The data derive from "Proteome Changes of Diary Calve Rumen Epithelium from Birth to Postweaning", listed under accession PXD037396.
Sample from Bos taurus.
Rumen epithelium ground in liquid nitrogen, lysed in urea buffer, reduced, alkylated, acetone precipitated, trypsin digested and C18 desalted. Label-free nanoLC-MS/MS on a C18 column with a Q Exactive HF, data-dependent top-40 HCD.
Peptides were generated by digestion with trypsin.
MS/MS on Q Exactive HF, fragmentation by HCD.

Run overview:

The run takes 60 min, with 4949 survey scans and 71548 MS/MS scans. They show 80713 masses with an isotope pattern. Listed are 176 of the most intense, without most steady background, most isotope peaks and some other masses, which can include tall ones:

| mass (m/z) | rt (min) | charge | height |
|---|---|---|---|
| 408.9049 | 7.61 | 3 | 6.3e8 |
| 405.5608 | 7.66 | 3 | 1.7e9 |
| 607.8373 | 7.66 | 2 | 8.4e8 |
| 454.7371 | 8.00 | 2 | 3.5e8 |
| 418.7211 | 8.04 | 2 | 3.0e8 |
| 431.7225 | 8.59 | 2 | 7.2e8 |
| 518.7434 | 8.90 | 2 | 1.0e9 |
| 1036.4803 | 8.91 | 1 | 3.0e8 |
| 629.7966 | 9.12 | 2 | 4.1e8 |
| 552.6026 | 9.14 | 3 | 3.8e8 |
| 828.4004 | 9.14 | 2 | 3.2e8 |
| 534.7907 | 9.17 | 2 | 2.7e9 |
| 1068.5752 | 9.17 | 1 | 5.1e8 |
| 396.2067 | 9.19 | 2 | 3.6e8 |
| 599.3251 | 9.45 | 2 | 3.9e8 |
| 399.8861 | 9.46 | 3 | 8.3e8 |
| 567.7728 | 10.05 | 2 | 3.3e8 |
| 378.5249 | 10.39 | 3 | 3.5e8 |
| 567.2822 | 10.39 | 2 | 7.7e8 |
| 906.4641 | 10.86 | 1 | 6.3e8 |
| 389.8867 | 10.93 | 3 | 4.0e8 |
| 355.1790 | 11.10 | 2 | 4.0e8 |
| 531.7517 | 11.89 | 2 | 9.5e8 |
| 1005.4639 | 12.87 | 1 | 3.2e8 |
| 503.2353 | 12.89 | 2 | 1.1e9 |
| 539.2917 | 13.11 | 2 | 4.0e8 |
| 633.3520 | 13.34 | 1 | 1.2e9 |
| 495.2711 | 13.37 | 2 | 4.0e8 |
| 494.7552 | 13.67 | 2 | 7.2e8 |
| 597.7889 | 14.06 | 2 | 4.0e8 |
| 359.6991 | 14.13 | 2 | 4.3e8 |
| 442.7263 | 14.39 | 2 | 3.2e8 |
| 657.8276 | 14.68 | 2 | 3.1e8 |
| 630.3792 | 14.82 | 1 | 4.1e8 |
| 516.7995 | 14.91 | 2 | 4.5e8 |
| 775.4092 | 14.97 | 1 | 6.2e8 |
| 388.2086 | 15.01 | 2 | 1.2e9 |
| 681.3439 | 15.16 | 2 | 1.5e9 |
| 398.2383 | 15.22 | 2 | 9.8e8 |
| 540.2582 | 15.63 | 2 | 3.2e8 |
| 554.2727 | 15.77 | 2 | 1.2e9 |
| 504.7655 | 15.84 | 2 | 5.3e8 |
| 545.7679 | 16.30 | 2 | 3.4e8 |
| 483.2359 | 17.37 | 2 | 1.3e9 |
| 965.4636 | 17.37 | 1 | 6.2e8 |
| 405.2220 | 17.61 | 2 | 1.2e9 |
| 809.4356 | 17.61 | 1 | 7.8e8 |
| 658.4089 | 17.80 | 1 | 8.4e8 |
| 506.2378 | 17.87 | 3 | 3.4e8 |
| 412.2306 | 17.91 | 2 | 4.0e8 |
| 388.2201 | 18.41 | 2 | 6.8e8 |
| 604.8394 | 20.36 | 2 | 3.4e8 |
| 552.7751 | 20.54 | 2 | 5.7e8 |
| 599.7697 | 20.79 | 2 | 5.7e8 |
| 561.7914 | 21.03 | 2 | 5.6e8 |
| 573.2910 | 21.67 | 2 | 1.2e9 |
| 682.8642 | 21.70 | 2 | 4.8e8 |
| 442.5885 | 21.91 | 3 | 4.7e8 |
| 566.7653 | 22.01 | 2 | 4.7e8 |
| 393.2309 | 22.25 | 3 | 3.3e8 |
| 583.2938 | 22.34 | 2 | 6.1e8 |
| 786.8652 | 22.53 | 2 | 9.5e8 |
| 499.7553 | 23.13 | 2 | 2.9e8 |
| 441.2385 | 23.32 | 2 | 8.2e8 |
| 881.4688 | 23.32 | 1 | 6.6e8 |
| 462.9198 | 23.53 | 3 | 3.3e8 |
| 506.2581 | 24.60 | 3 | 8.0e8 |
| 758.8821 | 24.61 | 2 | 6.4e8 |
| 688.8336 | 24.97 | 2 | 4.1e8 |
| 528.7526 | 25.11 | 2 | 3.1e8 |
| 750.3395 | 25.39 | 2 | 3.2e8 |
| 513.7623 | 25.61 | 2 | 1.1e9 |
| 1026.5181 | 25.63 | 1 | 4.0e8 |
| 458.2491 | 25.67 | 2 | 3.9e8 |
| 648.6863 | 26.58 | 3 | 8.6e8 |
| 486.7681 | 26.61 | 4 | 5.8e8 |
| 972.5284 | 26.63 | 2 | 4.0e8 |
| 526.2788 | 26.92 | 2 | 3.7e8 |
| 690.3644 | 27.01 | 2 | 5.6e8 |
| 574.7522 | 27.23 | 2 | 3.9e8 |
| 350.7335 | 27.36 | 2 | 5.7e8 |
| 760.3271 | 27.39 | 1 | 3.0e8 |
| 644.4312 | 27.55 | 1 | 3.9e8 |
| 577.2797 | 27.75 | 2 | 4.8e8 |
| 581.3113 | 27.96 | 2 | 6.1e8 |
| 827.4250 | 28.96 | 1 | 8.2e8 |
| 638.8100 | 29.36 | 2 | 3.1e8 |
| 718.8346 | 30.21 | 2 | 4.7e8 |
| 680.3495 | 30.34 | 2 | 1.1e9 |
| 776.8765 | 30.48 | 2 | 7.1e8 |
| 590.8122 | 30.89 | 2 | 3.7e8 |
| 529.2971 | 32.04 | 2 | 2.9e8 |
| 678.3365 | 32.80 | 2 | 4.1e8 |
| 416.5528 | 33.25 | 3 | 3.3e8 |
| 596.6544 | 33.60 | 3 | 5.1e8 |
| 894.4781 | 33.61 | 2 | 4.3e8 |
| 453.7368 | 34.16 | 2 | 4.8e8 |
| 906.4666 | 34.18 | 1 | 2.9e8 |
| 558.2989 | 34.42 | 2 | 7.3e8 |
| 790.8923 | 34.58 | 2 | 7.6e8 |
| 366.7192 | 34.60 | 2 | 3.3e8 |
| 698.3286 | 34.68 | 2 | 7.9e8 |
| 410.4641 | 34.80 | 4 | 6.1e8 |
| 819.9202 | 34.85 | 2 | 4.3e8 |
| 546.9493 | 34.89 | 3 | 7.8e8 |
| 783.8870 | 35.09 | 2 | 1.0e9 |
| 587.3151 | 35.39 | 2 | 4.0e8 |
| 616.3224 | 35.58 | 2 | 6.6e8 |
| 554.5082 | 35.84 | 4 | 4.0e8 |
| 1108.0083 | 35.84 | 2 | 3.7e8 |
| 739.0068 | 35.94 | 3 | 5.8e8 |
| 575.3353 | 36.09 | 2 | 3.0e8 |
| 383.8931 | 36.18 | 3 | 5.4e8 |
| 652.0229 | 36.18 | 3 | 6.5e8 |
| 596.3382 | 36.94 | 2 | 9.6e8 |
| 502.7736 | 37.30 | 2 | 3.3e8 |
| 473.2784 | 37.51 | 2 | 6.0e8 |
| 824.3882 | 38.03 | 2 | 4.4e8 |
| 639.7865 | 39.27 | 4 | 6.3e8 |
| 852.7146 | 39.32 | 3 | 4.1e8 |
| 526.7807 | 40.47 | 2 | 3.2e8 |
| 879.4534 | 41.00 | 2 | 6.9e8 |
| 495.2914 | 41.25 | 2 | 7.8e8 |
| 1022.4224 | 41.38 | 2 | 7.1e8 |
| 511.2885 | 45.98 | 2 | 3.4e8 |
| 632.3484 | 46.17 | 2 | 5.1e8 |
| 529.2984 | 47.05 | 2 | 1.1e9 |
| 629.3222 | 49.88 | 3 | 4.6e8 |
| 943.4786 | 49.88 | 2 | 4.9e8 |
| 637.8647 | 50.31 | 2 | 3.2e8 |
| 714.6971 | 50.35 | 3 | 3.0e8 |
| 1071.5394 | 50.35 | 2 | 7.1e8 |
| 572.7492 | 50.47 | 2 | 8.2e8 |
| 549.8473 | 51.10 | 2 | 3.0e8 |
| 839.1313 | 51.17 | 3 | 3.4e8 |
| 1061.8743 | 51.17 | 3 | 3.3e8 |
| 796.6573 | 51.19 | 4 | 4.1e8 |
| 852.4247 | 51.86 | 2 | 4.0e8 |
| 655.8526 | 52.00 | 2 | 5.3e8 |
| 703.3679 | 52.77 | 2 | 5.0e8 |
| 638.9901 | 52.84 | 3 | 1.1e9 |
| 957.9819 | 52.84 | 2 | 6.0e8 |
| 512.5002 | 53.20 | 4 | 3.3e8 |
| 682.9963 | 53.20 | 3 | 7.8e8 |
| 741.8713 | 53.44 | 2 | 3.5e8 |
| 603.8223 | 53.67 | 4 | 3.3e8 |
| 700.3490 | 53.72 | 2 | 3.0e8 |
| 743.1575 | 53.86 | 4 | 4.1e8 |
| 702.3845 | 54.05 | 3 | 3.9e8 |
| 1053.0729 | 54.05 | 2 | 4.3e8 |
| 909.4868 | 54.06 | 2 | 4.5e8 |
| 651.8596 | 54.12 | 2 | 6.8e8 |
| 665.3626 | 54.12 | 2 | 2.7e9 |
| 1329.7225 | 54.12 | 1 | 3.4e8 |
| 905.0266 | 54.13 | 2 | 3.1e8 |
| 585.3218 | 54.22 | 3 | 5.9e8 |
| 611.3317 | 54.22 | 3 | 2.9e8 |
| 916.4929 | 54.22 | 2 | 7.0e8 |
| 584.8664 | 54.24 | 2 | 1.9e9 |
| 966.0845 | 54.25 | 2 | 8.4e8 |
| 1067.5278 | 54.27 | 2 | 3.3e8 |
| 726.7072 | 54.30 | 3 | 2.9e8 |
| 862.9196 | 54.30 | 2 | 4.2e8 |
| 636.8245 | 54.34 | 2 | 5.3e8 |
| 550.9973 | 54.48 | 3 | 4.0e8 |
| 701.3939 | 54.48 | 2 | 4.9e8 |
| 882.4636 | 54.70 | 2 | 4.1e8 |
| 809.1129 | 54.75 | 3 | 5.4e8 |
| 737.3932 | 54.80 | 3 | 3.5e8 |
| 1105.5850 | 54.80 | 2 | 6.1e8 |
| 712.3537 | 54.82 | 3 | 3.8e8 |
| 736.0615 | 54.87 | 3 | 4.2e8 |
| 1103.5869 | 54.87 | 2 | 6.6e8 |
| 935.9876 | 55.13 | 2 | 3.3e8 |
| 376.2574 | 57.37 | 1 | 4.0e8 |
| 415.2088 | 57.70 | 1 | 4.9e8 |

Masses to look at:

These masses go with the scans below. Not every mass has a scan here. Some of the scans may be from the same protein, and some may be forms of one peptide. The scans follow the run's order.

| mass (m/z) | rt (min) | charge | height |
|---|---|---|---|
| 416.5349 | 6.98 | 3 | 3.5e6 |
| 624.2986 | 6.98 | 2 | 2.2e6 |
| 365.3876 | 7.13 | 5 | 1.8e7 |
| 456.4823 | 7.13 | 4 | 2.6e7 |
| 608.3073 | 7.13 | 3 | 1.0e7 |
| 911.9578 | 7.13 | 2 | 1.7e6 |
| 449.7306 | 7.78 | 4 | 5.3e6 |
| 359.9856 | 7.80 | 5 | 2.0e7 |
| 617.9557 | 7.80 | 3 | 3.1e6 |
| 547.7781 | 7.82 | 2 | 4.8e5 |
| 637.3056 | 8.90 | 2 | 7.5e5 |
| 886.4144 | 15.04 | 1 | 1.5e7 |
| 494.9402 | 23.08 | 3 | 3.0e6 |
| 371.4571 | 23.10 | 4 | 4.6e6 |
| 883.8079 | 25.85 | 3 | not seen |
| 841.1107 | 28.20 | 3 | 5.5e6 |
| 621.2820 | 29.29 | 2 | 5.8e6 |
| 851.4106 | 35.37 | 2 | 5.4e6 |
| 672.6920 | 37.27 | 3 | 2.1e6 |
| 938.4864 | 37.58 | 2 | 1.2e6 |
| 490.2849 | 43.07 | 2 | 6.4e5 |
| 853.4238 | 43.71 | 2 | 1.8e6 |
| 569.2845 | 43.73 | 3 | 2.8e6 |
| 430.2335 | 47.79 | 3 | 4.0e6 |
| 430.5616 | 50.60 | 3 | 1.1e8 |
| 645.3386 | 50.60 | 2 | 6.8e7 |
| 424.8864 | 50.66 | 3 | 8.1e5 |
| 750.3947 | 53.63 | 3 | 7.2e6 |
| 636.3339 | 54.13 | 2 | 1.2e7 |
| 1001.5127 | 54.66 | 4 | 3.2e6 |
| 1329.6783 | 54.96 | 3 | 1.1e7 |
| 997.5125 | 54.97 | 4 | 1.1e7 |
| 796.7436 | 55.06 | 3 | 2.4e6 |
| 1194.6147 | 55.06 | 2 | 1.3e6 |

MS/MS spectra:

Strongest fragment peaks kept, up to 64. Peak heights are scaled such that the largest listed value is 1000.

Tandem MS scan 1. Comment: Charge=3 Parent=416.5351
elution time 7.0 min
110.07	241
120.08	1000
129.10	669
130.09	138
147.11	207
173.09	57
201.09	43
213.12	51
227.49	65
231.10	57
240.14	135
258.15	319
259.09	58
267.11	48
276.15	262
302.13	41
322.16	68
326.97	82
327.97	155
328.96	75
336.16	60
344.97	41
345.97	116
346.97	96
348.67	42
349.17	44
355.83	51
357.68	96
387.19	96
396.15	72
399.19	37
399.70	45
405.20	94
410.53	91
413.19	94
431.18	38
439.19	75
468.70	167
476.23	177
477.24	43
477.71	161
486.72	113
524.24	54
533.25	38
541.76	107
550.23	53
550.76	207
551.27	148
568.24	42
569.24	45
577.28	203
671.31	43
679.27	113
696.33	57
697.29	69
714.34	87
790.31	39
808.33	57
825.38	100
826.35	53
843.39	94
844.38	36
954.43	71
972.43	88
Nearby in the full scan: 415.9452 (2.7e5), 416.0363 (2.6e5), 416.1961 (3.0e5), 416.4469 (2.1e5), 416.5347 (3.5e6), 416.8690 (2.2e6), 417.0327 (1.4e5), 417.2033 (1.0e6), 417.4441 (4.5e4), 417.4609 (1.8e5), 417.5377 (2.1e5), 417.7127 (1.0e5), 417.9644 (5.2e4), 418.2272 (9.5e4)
Top candidate: FKEEHTAEEK
Match probability: 99%
Alternative assignments: none found
Peaks accounted for: imm H at 110.07, imm F at 120.08, y1-H2O at 129.10, y1-NH3 at 130.09, y1 at 147.11, internal-TA at 173.09, internal-AE at 201.09, y2-H2O at 258.15, internal-EH at 267.11, y2 at 276.15, internal-TAE at 302.13, b5++ at 336.16, y6-H2O++ at 348.67, y6++ at 357.68, y3-H2O at 387.19, internal-EEH at 396.15, y3 at 405.20, precursor-H2O+++ at 410.53, b7-H2O++ at 413.19, internal-EHTA at 439.19, y4 at 476.23, b8-H2O++ at 477.71, b8++ at 486.72, internal-KEEH at 524.24, y9-H2O++ at 541.76, y9++ at 550.76, y5 at 577.28, b5 at 671.31, y6-H2O at 696.33, y6 at 714.34, b7-H2O at 825.38, y7-NH3 at 826.35, b7 at 843.39, b8-H2O at 954.43, b8 at 972.43

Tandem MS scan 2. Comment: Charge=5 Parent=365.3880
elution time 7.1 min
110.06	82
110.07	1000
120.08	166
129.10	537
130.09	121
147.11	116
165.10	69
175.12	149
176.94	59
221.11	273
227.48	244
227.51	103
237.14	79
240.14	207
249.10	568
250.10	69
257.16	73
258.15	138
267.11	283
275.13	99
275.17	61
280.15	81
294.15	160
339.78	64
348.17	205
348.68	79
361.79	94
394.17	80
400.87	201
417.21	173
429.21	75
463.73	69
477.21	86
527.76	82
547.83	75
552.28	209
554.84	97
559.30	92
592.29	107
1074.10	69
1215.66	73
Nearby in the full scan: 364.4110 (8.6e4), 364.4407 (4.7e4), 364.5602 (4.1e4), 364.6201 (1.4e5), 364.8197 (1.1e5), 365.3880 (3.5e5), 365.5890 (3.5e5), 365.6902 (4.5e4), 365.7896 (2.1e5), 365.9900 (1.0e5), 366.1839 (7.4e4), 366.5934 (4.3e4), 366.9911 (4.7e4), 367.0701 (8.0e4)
Top candidate: EHVEKPGNVHHHFQK
Match probability: 99%
Alternative assignments: none found
Peaks accounted for: imm H at 110.07, imm F at 120.08, y1-H2O at 129.10, y1-NH3 at 130.09, y1 at 147.11, internal-HV at 237.14, b2-H2O at 249.10, y2-NH3 at 258.15, b2 at 267.11, internal-HH at 275.13, y2 at 275.17, y4++ at 280.15, b3-H2O at 348.17, y5++ at 348.68, precursor-H2O^5 at 361.79, y10+++ at 400.87, y6++ at 417.21, b4-H2O at 477.21, y9++ at 552.28, y4 at 559.30, y10-NH3++ at 592.29

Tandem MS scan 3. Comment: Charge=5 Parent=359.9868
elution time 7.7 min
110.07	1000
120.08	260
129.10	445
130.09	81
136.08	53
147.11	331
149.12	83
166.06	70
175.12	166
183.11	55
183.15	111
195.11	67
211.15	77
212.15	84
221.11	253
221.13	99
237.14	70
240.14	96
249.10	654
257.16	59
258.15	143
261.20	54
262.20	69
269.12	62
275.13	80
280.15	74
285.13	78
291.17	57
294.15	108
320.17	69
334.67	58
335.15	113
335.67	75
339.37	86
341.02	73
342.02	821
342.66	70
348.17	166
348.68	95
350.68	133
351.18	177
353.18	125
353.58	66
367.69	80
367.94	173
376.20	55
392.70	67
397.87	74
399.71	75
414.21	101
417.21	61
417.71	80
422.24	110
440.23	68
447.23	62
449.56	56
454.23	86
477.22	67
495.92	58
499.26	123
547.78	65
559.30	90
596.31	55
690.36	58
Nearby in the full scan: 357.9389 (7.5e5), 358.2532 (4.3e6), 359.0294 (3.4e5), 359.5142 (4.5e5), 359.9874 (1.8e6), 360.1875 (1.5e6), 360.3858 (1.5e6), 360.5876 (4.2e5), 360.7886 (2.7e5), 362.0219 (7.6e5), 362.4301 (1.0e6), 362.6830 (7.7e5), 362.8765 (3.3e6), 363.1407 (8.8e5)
Top candidate: NPVERPGNVHHHFQK
Match probability: 99%
Alternative assignments: none found
Peaks accounted for: imm H at 110.07, imm F at 120.08, y1-H2O at 129.10, y1-NH3 at 130.09, y1 at 147.11, y2-NH3 at 258.15, internal-PGN at 269.12, y4++ at 280.15, y5++ at 348.68, internal-NVH at 351.18, y6++ at 417.21, y3 at 422.24, internal-ERPG at 440.23, y12+++ at 495.92, y4 at 559.30, b5 at 596.31

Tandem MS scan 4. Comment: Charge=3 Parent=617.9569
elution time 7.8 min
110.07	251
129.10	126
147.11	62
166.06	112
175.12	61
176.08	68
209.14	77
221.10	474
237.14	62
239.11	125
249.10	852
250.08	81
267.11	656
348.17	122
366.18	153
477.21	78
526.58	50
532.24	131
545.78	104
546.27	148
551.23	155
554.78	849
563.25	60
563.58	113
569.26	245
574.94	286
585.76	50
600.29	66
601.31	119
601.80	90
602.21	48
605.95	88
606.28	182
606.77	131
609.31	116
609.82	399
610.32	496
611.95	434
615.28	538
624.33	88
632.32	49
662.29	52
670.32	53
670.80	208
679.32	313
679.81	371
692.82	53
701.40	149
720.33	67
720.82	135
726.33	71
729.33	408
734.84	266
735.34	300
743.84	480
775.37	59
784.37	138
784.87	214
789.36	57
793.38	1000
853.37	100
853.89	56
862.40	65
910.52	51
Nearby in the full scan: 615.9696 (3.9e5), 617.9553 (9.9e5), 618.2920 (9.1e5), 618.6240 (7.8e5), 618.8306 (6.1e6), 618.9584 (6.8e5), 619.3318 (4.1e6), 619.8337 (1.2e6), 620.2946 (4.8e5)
Top candidate: no reliable match

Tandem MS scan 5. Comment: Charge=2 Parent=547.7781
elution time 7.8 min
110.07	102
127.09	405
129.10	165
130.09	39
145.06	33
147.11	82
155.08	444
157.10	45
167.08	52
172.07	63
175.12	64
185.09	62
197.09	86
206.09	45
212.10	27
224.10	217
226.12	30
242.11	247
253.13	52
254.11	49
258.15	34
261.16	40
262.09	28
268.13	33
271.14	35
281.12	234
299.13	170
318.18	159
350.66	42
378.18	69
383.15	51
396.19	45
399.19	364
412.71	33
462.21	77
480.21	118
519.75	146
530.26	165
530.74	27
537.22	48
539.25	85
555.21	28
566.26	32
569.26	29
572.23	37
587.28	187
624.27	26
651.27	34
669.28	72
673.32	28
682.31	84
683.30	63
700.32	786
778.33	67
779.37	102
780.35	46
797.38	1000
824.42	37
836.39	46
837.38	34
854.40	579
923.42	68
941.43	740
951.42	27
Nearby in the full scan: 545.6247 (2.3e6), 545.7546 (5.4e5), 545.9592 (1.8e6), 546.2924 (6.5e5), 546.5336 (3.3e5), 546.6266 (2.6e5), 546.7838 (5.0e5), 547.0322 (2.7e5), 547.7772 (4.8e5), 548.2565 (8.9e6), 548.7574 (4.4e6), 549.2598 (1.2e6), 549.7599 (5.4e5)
Top candidate: none found

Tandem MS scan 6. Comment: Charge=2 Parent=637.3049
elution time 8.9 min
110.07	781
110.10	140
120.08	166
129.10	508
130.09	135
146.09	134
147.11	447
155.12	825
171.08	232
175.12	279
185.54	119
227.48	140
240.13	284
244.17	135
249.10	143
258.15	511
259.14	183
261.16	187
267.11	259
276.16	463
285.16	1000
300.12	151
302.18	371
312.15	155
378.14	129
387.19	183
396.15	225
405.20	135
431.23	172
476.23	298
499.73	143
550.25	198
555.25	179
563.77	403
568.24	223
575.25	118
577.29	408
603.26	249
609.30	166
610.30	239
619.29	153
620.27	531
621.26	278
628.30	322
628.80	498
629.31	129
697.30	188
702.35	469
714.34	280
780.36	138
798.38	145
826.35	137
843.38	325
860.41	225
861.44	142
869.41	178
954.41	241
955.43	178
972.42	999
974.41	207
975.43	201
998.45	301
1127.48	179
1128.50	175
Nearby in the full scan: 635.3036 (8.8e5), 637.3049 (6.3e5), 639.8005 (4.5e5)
Top candidate: no peptide assigned

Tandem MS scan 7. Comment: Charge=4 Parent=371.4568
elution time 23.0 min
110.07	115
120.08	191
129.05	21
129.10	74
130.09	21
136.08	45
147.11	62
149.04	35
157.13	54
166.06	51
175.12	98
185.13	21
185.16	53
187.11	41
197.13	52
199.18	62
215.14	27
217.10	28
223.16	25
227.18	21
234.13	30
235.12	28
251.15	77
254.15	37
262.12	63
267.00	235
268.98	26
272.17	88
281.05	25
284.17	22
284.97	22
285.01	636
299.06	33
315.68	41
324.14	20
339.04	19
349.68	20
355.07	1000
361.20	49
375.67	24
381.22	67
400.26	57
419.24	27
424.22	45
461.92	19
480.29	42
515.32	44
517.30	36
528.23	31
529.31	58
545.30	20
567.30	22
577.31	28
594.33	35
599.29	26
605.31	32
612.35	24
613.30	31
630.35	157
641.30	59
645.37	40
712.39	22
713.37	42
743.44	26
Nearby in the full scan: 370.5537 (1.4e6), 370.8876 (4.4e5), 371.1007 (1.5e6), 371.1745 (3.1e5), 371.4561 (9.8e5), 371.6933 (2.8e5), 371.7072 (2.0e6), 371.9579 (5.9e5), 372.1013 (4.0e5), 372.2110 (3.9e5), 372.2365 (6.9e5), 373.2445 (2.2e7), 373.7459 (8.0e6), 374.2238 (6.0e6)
Top candidate: VLHFNEITEKPR
Match probability: 99%
Alternative assignments: none found
Peaks accounted for: imm H at 110.07, imm F at 120.08, y1 at 175.12, a2 at 185.16, y2 at 272.17, y5++ at 315.68, y3 at 400.26, y10+++ at 424.22, y11+++ at 461.92, y4 at 529.31, y9++ at 567.30, y5-H2O at 612.35, y5 at 630.35, y6 at 743.44

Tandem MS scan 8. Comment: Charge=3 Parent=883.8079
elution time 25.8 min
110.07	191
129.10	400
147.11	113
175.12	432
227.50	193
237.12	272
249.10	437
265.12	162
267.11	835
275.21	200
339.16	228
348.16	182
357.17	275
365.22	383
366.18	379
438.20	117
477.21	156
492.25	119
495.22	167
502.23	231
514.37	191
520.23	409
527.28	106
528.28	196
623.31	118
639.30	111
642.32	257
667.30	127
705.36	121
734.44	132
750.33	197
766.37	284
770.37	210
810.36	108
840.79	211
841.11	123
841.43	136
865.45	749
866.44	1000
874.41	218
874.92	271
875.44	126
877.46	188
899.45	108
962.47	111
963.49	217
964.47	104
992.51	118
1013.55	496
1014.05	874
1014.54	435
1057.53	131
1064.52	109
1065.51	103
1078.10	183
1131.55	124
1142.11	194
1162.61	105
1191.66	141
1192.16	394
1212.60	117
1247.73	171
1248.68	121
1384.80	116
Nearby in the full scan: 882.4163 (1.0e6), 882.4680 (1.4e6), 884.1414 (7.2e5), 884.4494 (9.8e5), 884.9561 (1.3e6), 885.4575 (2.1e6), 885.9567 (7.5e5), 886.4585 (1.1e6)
Top candidate: EHVEKPGNVHHHFQQLLTELKK with an M+1 precursor
Match probability: 90%
Alternative assignments: none found
Peaks accounted for: imm H at 110.07, y1-H2O at 129.10, y1 at 147.11, b2-H2O at 249.10, b2 at 267.11, y2 at 275.21, b3-H2O at 348.16, b3 at 366.18, b4-H2O at 477.21, b4 at 495.22, b5 at 623.31, b13-NH3++ at 766.37, b8-NH3 at 874.41, precursor-H2O+++ at 877.46, y17++ at 1013.55, y17++ isotope at 1014.05, b18-H2O++ at 1057.53, y19++ at 1142.11, y20++ at 1191.66, y20++ isotope at 1192.16, y10 at 1247.73, y11 at 1384.80

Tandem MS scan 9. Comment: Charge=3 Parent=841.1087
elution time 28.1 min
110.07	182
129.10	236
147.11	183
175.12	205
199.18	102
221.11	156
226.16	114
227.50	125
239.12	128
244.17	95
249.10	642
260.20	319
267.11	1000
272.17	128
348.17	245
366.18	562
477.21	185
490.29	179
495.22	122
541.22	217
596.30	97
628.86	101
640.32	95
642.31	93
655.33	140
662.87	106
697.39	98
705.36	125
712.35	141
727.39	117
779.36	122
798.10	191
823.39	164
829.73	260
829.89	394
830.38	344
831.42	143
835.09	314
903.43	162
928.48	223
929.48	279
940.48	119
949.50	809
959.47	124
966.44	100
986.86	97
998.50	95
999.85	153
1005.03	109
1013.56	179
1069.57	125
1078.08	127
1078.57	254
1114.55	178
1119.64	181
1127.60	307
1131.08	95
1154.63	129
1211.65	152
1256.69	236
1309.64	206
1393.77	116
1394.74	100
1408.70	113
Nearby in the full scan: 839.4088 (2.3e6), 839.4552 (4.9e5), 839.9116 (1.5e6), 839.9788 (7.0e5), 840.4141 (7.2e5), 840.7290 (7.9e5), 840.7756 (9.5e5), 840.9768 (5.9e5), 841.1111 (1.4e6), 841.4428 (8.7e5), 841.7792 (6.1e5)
Top candidate: EHVEKPGNVHHHFQQLLTELK with an M+1 precursor
Match probability: 99%
Alternative assignments: none found
Peaks accounted for: imm H at 110.07, y1-H2O at 129.10, y1 at 147.11, a2 at 239.12, b2-H2O at 249.10, y2 at 260.20, b2 at 267.11, b3-H2O at 348.17, b3 at 366.18, b4-H2O at 477.21, y4 at 490.29, b4 at 495.22, y10++ at 628.86, internal-PGNVHH at 642.31, y11++ at 697.39, b14-H2O++ at 829.89, b14-NH3++ at 830.38, precursor-NH3+++ at 835.09, y16-H2O++ at 940.48, y16++ at 949.50, b16++ at 959.47, y17-NH3++ at 1005.03, y17++ at 1013.56, y18-NH3++ at 1069.57, y18++ at 1078.08, y9 at 1119.64, y19++ at 1127.60, b19++ at 1131.08, y10 at 1256.69, y11 at 1393.77

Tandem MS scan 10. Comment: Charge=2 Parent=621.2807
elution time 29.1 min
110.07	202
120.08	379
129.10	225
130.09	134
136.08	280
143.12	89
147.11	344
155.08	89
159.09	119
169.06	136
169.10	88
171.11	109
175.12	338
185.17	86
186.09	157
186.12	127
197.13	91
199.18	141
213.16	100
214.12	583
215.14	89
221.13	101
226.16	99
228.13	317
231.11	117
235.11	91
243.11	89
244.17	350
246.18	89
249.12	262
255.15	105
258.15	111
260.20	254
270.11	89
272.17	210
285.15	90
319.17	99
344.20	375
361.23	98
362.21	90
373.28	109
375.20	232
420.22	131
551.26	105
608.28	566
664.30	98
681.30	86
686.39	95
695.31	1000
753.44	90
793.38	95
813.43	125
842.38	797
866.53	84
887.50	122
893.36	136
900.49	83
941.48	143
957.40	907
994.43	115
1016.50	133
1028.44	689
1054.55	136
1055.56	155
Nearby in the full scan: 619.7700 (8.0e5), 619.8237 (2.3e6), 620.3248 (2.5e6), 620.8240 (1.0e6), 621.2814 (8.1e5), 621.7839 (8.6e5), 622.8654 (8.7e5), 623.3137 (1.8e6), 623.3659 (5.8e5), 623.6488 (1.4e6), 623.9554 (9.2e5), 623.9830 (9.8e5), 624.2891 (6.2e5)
Top candidate: GGVAN(deam)FSGMTGSR
Match probability: 99%
Alternative assignments: none found
Peaks accounted for: imm F at 120.08, internal-VA-CO at 143.12, internal-VA at 171.11, y1 at 175.12, a3 at 186.12, b3 at 214.12, internal-GVA at 228.13, b4 at 285.15, y3 at 319.17, y4 at 420.22, y5 at 551.26, y6 at 608.28, y7 at 695.31, y8 at 842.38, y9 at 957.40, y10 at 1028.44

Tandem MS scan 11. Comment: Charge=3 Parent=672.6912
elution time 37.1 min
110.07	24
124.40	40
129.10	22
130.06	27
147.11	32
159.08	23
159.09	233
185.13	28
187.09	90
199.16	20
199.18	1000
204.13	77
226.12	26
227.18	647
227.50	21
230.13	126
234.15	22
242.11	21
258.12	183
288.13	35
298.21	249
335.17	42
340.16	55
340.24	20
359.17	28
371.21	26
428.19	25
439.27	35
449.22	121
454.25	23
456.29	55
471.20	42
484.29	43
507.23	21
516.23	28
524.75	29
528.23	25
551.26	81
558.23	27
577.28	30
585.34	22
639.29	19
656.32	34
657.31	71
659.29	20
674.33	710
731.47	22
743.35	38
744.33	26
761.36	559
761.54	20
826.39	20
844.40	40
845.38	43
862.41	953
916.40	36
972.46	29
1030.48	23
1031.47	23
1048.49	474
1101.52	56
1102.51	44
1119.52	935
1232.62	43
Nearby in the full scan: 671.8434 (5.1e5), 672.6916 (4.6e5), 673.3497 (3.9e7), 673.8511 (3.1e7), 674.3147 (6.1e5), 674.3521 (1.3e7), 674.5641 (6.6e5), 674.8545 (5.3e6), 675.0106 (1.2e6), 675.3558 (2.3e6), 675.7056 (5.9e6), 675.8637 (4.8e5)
Top candidate: QLTAEKLIAWTSPQNMGK
Match probability: 99%
Alternative assignments: none found
Peaks accounted for: y1-H2O at 129.10, y1 at 147.11, imm W at 159.09, internal-IA at 185.13, internal-LI-CO at 199.18, y2 at 204.13, internal-PQ at 226.12, internal-LI at 227.18, internal-AW-CO at 230.13, internal-AW at 258.12, internal-WT at 288.13, internal-LIA at 298.21, y3 at 335.17, internal-PQN at 340.16, internal-AWT at 359.17, internal-IAW at 371.21, y4 at 449.22, internal-PQNM at 471.20, internal-LIAW at 484.29, y9-NH3++ at 516.23, y9++ at 524.75, y10-H2O++ at 551.26, y5 at 577.28, y6-NH3 at 657.31, y6 at 674.33, y7-H2O at 743.35, y7-NH3 at 744.33, y7 at 761.36, y8-H2O at 844.40, y8-NH3 at 845.38, y8 at 862.41, y9-H2O at 1030.48, y9-H2O isotope at 1031.47, y9 at 1048.49, y10 at 1119.52

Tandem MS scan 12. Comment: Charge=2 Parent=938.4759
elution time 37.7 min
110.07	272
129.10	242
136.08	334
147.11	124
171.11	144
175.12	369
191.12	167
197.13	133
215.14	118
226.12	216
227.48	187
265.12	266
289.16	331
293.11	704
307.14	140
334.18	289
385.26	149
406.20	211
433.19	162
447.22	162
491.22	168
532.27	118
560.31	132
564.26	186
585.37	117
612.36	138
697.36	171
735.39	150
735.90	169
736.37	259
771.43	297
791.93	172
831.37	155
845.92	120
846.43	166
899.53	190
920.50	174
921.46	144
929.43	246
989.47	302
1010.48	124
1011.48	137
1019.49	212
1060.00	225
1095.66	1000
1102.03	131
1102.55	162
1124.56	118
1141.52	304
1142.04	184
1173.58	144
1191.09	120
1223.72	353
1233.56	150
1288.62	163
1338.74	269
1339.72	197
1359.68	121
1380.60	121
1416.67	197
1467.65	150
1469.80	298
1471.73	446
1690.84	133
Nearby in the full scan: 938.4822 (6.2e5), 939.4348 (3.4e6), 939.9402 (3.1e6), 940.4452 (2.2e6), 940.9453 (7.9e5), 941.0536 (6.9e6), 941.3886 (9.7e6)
Top candidate: AVYAPQNIYC(cam)VHVDVK
Match probability: 90%
Alternative assignments: none found
Peaks accounted for: imm H at 110.07, y1-H2O at 129.10, imm Y at 136.08, y1 at 147.11, b2 at 171.11, b3 at 334.18, y12++ at 736.37, y8 at 1019.49, b12 at 1416.67, y12 at 1471.73

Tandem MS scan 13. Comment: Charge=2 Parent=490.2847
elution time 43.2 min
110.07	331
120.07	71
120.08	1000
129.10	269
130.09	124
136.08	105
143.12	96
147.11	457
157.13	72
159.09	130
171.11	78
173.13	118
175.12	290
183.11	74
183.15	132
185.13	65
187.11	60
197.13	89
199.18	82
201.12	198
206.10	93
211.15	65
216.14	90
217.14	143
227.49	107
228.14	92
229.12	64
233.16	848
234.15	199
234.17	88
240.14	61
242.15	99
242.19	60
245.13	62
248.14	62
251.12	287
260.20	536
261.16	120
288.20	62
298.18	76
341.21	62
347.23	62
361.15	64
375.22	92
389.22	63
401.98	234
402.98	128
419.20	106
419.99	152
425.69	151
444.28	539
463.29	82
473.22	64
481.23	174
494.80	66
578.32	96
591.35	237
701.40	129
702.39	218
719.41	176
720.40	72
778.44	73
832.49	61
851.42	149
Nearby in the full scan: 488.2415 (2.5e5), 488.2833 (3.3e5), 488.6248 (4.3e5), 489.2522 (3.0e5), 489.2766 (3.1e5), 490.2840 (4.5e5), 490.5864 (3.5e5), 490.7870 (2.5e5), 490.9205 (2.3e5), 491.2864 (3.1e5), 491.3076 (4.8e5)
Top candidate: FIQFPLSK
Match probability: 99%
Alternative assignments: none found
Peaks accounted for: imm F at 120.08, y1-H2O at 129.10, y1-NH3 at 130.09, y1 at 147.11, internal-LS-CO at 173.13, internal-LS-H2O at 183.11, internal-LS at 201.12, y2-H2O at 216.14, a2 at 233.16, y2 at 234.15, b2 at 261.16, internal-PLS at 298.18, y3 at 347.23, b3 at 389.22, y4 at 444.28, y5 at 591.35, y6-H2O at 701.40, y6-NH3 at 702.39, y6 at 719.41, y7 at 832.49

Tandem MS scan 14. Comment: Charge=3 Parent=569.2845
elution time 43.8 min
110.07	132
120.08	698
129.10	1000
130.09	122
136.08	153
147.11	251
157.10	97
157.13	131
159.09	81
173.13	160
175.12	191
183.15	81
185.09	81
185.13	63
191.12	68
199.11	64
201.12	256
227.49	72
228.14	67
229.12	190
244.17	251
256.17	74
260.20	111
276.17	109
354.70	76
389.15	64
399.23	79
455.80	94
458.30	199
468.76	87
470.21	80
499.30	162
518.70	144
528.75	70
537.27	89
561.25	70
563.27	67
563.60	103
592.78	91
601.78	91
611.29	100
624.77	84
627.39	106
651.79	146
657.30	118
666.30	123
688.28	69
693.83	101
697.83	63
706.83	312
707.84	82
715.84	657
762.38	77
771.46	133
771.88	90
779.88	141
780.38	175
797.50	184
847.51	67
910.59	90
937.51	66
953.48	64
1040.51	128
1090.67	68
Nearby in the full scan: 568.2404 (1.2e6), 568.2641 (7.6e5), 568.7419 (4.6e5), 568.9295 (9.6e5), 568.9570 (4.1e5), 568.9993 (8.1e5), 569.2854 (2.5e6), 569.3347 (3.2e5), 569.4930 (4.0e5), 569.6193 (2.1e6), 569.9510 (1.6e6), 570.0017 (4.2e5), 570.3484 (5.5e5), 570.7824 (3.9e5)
Top candidate: FKVEESYDLVPTLK with a calcium ion in place of two protons (+37.947 Da); the site is not settled
Match probability: 90%
Alternative assignments: none found
Peaks accounted for: imm F at 120.08, y1-H2O at 129.10, y1-NH3 at 130.09, imm Y at 136.08, y1 at 147.11, internal-PT at 199.11, internal-VE-CO at 201.12, internal-VE at 229.12, y2 at 260.20, b2 at 276.17, y4 at 458.30, b8++ at 518.70, y9-NH3++ at 528.75, y9++ at 537.27, precursor-H2O+++ at 563.27, precursor-NH3+++ at 563.60, y10-H2O++ at 592.78, y10++ at 601.78, b10++ at 624.77, y11-H2O++ at 657.30, y11++ at 666.30, y12-H2O++ at 706.83, y12++ at 715.84, y13++ at 779.88, b13++ at 780.38

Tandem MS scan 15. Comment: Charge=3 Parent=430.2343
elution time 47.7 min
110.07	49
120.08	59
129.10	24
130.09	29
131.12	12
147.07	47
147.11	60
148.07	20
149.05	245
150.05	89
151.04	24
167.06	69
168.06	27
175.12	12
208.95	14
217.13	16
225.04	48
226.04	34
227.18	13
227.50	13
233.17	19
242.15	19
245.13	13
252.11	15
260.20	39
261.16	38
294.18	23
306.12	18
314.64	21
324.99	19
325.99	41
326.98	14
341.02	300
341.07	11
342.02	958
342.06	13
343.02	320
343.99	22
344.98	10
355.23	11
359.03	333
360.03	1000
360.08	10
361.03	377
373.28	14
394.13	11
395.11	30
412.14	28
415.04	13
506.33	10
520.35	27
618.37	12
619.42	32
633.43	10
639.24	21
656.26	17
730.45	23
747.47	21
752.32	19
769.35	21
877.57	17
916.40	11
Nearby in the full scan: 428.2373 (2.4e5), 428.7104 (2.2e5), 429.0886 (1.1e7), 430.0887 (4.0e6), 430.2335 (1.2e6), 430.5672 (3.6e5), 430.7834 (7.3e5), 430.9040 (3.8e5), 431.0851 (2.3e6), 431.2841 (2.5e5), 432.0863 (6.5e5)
Top candidate: C(cam)NHPFLFLIK
Match probability: 90%
Alternative assignments: none found
Peaks accounted for: imm H at 110.07, imm F at 120.08, y1-H2O at 129.10, y1-NH3 at 130.09, y1 at 147.11, y2 at 260.20, y3 at 373.28, b3-H2O at 394.13, b3-NH3 at 395.11, b3 at 412.14, y4 at 520.35, y5 at 633.43, b5-NH3 at 639.24, b5 at 656.26, b6-NH3 at 752.32, b6 at 769.35, y7 at 877.57, b7 at 916.40
Likely also present: IQLLVFK (2+), giving b2 at 242.15, y2 at 294.18, b3 at 355.23, y4 at 506.33, y5 at 619.42, y6 at 747.47

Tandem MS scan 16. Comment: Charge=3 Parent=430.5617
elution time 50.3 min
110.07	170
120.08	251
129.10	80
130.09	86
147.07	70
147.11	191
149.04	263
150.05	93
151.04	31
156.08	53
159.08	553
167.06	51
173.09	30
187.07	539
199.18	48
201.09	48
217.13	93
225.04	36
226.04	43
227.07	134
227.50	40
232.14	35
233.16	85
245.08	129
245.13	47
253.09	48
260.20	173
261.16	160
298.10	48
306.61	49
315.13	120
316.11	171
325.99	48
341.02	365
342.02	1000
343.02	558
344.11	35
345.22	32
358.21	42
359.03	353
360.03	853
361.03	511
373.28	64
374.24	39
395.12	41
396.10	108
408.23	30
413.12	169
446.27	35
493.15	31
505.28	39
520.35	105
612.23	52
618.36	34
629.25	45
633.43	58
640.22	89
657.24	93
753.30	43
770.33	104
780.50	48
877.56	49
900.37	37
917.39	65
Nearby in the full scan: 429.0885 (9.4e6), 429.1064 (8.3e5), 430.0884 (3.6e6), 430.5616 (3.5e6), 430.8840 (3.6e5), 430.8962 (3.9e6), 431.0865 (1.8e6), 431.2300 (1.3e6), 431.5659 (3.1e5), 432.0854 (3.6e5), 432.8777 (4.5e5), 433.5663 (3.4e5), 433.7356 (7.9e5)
Top candidate: C(cam)DHPFLFLIK
Match probability: 99%
Alternative assignments: none found
Peaks accounted for: imm H at 110.07, imm F at 120.08, y1-H2O at 129.10, y1-NH3 at 130.09, y1 at 147.11, y2 at 260.20, y3 at 373.28, b3-H2O at 395.12, b3 at 413.12, y4 at 520.35, a5 at 629.25, y5 at 633.43, b5 at 657.24, b6 at 770.33, y6 at 780.50, y7 at 877.56, b7 at 917.39

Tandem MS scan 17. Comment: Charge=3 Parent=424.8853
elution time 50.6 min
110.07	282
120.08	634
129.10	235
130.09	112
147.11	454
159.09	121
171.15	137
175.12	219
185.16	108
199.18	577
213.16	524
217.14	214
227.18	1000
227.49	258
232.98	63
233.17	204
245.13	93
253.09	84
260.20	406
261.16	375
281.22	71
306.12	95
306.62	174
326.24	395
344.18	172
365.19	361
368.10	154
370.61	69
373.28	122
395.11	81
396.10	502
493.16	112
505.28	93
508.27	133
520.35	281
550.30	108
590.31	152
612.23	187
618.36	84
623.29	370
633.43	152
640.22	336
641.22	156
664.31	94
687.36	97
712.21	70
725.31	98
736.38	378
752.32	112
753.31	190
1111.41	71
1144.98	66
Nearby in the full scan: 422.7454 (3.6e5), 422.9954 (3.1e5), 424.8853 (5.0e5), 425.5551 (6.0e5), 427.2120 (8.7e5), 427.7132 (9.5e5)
Relative to scan 16, the neutral mass is about 17.03 Da lighter. The peaks in common include scan 16's y1, y2, y3, y4 and y5. Moved by the same mass: that scan's b3 to 396.10, b5 to 640.22, b6 to 753.31.
Top candidate: C(pyrocam)DHPFLFLIK
Match probability: 70%
Alternative assignments: none found
Peaks accounted for: imm H at 110.07, imm F at 120.08, y1-H2O at 129.10, y1-NH3 at 130.09, y1 at 147.11, y2 at 260.20, a3 at 368.10, y3 at 373.28, b3 at 396.10, b4 at 493.16, internal-PFLF at 505.28, y4 at 520.35, y5 at 633.43, b5 at 640.22, a6 at 725.31, b6 at 753.31

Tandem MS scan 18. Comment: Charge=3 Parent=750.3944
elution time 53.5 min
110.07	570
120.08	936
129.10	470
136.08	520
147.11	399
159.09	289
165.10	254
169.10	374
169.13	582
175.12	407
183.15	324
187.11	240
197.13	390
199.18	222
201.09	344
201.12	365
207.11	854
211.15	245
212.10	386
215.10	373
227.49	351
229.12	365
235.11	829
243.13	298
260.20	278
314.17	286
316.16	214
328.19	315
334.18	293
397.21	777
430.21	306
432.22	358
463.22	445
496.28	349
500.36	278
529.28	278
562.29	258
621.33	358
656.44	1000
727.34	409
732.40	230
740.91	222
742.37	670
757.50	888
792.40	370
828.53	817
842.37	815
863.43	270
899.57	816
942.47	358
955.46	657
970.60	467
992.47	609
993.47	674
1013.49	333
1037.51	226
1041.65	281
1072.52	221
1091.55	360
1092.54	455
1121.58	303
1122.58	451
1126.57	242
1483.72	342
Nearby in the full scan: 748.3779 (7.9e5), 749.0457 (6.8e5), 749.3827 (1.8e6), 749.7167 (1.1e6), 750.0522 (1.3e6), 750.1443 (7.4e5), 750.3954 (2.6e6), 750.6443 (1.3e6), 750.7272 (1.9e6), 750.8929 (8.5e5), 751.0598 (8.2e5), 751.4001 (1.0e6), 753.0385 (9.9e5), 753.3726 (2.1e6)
Top candidate: SFVEVTEEGTEAAAATGVVIIR
Match probability: 99%
Alternative assignments: none found
Peaks accounted for: imm F at 120.08, y1 at 175.12, a2 at 207.11, b2 at 235.11, b3-H2O at 316.16, internal-VEV at 328.19, b3 at 334.18, b4 at 463.22, y4 at 500.36, b5 at 562.29, y6 at 656.44, y7 at 757.50, y8 at 828.53, y9 at 899.57, y10 at 970.60, y11 at 1041.65

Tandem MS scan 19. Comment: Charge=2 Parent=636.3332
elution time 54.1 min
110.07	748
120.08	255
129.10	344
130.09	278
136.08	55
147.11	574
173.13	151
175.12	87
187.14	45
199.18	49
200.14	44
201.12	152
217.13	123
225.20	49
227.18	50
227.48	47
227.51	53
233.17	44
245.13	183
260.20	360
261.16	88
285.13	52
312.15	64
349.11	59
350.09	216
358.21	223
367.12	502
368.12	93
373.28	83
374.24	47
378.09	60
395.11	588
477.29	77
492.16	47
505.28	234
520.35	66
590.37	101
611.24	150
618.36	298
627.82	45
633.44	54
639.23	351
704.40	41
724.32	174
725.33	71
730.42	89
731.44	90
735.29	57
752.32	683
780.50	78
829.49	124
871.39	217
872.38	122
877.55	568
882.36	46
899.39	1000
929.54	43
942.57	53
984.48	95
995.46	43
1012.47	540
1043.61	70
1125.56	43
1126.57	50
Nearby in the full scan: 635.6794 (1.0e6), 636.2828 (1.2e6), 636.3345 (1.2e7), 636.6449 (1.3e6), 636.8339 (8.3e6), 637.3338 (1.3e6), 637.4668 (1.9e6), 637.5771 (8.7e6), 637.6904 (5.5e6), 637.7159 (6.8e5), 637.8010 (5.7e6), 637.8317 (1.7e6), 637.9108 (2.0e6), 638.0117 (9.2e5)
Compared with scan 16, this peptide measures about 18.01 Da lighter. Recurring here: that scan's y1, y2, y3, y4, y5, y6 and y7. Moved by the same mass: scan 16's b3 to 395.11, b5 to 639.23, b6 to 752.32, b7 to 899.39.
Top candidate: C(cam)D(-h2o)HPFLFLIK
Match probability: 90%
Alternative assignments: none found
Peaks accounted for: imm H at 110.07, imm F at 120.08, y1-H2O at 129.10, y1-NH3 at 130.09, y1 at 147.11, internal-LI-CO at 199.18, internal-PF-CO at 217.13, internal-LI at 227.18, internal-FL-CO at 233.17, internal-PF at 245.13, y2 at 260.20, internal-FL at 261.16, internal-PFL at 358.21, a3 at 367.12, y3 at 373.28, internal-LFL at 374.24, b3 at 395.11, b4 at 492.16, internal-PFLF at 505.28, y4 at 520.35, a5 at 611.24, internal-PFLFL at 618.36, precursor-NH3++ at 627.82, y5 at 633.44, b5 at 639.23, a6 at 724.32, b6 at 752.32, y6 at 780.50, a7 at 871.39, y7 at 877.55, b7 at 899.39, a8 at 984.48, b8 at 1012.47, b9 at 1125.56

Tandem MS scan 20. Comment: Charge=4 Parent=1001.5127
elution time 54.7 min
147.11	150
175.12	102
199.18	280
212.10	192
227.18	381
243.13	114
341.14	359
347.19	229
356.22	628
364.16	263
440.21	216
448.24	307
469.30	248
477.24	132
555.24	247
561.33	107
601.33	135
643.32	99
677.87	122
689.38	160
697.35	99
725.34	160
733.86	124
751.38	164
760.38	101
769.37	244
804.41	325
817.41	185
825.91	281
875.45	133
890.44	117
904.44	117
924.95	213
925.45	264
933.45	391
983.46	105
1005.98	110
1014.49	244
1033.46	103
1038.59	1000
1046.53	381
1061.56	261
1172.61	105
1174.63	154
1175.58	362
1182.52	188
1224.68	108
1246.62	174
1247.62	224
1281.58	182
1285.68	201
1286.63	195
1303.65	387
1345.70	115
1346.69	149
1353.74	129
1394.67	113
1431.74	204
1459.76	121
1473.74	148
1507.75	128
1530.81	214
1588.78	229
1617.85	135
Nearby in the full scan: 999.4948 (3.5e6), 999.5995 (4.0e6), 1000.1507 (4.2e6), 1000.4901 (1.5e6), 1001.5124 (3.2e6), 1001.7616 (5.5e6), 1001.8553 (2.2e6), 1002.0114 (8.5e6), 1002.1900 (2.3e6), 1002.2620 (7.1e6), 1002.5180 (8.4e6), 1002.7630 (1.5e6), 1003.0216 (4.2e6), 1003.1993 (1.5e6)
Top candidate: ILEIPYKGEELSM(ox)MVLLPNEVDGLQELEDQLTAEK
Match probability: 75%
Alternative assignments: ILEIPYKGEELSMM(ox)VLLPNEVDGLQELEDQLTAEK (25%)
Peaks accounted for (best match): y1 at 147.11, a2 at 199.18, internal-PN at 212.10, b2 at 227.18, internal-LE at 243.13, internal-PNE at 341.14, y3 at 347.19, b3 at 356.22, internal-PNEV at 440.21, y4 at 448.24, b4 at 469.30, internal-PNEVD at 555.24, y5 at 561.33, y11-H2O++ at 643.32, b12-H2O++ at 677.87, y6 at 689.38, b13-H2O++ at 751.38, b13++ at 760.38, y7 at 804.41, b14-NH3++ at 817.41, b14++ at 825.91, b15++ at 875.45, y8 at 933.45, y18-NH3++ at 1005.98, y18++ at 1014.49, y9 at 1046.53, b10 at 1172.61, y10 at 1175.58, y11 at 1303.65, y13 at 1473.74, y14 at 1588.78

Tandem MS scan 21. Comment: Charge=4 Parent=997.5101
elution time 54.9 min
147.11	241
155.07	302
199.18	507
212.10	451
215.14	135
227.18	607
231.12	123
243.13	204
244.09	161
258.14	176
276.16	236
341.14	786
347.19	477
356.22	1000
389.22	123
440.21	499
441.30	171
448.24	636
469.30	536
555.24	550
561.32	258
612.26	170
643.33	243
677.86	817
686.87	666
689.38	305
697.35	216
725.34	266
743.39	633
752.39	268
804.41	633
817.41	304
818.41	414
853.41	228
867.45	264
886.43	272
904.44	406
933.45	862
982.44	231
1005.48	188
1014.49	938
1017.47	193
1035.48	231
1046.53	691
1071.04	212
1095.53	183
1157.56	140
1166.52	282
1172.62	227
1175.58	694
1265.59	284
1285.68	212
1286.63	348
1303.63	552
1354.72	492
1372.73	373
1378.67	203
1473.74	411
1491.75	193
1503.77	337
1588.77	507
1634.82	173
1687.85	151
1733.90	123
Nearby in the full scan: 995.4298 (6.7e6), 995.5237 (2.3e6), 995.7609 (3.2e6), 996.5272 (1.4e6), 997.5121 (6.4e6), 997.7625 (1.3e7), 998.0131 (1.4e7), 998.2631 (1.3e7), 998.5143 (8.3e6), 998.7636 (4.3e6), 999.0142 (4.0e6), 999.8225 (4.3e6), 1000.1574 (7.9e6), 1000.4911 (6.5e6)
Top candidate: ILEIPYKGEELSMMVLLPNEVDGLQELEDQLTAEK
Match probability: 99%
Alternative assignments: none found
Peaks accounted for: y1 at 147.11, a2 at 199.18, internal-PN at 212.10, internal-LT at 215.14, b2 at 227.18, internal-MV at 231.12, internal-LE at 243.13, internal-NE at 244.09, y2-H2O at 258.14, y2 at 276.16, internal-PNE at 341.14, y3 at 347.19, b3 at 356.22, internal-PYK at 389.22, internal-PNEV at 440.21, a4 at 441.30, y4 at 448.24, b4 at 469.30, internal-PNEVD at 555.24, y5 at 561.32, internal-PNEVDG at 612.26, b12-H2O++ at 677.86, b12++ at 686.87, y6 at 689.38, b13-H2O++ at 743.39, b13++ at 752.39, y7 at 804.41, b15++ at 867.45, y8 at 933.45, y18-H2O++ at 1005.48, y18++ at 1014.49, y9 at 1046.53, y19++ at 1071.04, y10-H2O at 1157.56, b10 at 1172.62, y10 at 1175.58, y11 at 1303.63, b12-H2O at 1354.72, b12 at 1372.73, y13 at 1473.74, b13 at 1503.77, y14 at 1588.77, b14 at 1634.82, y15 at 1687.85

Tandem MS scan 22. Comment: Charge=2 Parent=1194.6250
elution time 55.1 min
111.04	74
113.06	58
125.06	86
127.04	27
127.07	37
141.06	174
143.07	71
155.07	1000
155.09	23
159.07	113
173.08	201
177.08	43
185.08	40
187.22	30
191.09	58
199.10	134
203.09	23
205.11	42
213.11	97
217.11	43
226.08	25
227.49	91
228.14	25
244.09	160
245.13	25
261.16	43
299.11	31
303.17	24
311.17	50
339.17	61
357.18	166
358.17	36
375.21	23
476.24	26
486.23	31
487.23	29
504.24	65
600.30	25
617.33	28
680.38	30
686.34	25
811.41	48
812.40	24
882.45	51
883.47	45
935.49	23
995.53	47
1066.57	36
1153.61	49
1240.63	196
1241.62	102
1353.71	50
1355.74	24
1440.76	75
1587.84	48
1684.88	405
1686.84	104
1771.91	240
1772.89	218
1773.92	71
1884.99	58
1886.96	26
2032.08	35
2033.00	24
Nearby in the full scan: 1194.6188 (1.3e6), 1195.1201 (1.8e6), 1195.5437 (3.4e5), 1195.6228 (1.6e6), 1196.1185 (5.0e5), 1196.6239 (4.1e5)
Top candidate: ENIFLSPFSISSALAMTYLGAR
Match probability: 90%
Alternative assignments: none found
Peaks accounted for: b2-H2O at 226.08, b2 at 244.09, y3 at 303.17, b3-H2O at 339.17, b3 at 357.18, b4-H2O at 486.23, b4 at 504.24, b5-NH3 at 600.30, b5 at 617.33, y6 at 680.38, b6-H2O at 686.34, y7 at 811.41, y8 at 882.45, y9 at 995.53, y10 at 1066.57, y11 at 1153.61, y12 at 1240.63, y13 at 1353.71, y14 at 1440.76, y15 at 1587.84, y16 at 1684.88, y17 at 1771.91, y18 at 1884.99, y19 at 2032.08

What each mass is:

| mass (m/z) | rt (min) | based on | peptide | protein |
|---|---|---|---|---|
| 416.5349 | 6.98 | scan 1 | FKEEHTAEEK | Serpin domain-containing protein (F1MMS7) |
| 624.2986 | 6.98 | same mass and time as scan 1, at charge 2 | FKEEHTAEEK | Serpin domain-containing protein (F1MMS7) |
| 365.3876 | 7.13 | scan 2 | EHVEKPGNVHHHFQK | a variant or close relative of Serpin domain-containing protein (F1MMS7) |
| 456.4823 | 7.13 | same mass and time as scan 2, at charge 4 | EHVEKPGNVHHHFQK | a variant or close relative of Serpin domain-containing protein (F1MMS7) |
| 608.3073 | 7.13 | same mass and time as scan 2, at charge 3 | EHVEKPGNVHHHFQK | a variant or close relative of Serpin domain-containing protein (F1MMS7) |
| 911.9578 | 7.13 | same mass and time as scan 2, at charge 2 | EHVEKPGNVHHHFQK | a variant or close relative of Serpin domain-containing protein (F1MMS7) |
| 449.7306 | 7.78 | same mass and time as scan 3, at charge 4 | NPVERPGNVHHHFQK | a variant or close relative of Serpin domain-containing protein (F1MMS7) |
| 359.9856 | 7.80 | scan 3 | NPVERPGNVHHHFQK | a variant or close relative of Serpin domain-containing protein (F1MMS7) |
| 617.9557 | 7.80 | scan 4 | no label | - |
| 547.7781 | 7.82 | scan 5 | no label | - |
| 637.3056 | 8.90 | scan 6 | no label | - |
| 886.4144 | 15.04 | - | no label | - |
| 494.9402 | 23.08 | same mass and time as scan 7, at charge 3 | VLHFNEITEKPR | a variant or close relative of Serpin domain-containing protein (F1MMS7) |
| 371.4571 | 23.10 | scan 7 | VLHFNEITEKPR | a variant or close relative of Serpin domain-containing protein (F1MMS7) |
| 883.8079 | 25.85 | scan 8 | EHVEKPGNVHHHFQQLLTELKK with an M+1 precursor | a variant or close relative of Serpin domain-containing protein (F1MMS7) |
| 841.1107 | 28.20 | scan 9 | EHVEKPGNVHHHFQQLLTELK with an M+1 precursor | a variant or close relative of Serpin domain-containing protein (F1MMS7) |
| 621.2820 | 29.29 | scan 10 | GGVAN(deam)FSGMTGSR | Serpin domain-containing protein (F1MMS7) |
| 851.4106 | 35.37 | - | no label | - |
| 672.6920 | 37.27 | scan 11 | QLTAEKLIAWTSPQNMGK | Serpin domain-containing protein (F1MMS7) |
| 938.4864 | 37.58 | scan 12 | AVYAPQNIYC(cam)VHVDVK | GCNT3 |
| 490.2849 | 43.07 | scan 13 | FIQFPLSK | GCNT3 |
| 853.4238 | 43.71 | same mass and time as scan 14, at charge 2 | FKVEESYDLVPTLK and a calcium ion in place of two protons (+37.947 Da), position not fixed by the fragments | a variant or close relative of Serpin domain-containing protein (F1MMS7) |
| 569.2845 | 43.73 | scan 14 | FKVEESYDLVPTLK with a calcium ion in place of two protons (+37.947 Da) (unlocalised) | a variant or close relative of Serpin domain-containing protein (F1MMS7) |
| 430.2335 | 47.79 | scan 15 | C(cam)NHPFLFLIK | a variant or close relative of Serpin domain-containing protein (F1MMS7) |
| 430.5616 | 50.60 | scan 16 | C(cam)DHPFLFLIK | Serpin domain-containing protein (F1MMS7) |
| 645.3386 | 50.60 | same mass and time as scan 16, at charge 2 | C(cam)DHPFLFLIK | Serpin domain-containing protein (F1MMS7) |
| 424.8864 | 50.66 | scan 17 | C(pyrocam)DHPFLFLIK (uncertain) | Serpin domain-containing protein (F1MMS7), if the peptide is right |
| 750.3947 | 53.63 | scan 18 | SFVEVTEEGTEAAAATGVVIIR | Serpin domain-containing protein (F1MMS7) |
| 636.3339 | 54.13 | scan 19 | C(cam)D(-h2o)HPFLFLIK | Serpin domain-containing protein (F1MMS7) |
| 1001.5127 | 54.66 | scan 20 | ILEIPYKGEELSM(ox)MVLLPNEVDGLQELEDQLTAEK (site uncertain) | a variant or close relative of Serpin domain-containing protein (F1MMS7) |
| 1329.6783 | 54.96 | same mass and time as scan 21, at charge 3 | ILEIPYKGEELSMMVLLPNEVDGLQELEDQLTAEK | a variant or close relative of Serpin domain-containing protein (F1MMS7) |
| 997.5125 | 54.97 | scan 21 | ILEIPYKGEELSMMVLLPNEVDGLQELEDQLTAEK | a variant or close relative of Serpin domain-containing protein (F1MMS7) |
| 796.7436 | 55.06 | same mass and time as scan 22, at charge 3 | ENIFLSPFSISSALAMTYLGAR | Serpin domain-containing protein (F1MMS7) |
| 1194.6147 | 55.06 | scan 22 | ENIFLSPFSISSALAMTYLGAR | Serpin domain-containing protein (F1MMS7) |

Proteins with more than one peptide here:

- Scans 1, 2, 3, 7, 8, 9, 10, 11, 14, 15, 16, 18, 19, 20, 21 and 22: 14 peptides of Serpin domain-containing protein (LOC786410, F1MMS7) or of its close relatives. Scan 17 may belong here too.
- Scans 12 and 13: 2 peptides of Beta-1,3-galactosyl-O-glycosyl-glycoprotein beta-1,6-N-acetylglucosaminyltransferase 3 (GCNT3, Q7YQE1). These scans cover residues 122-129 and 155-170 of its 440 residues.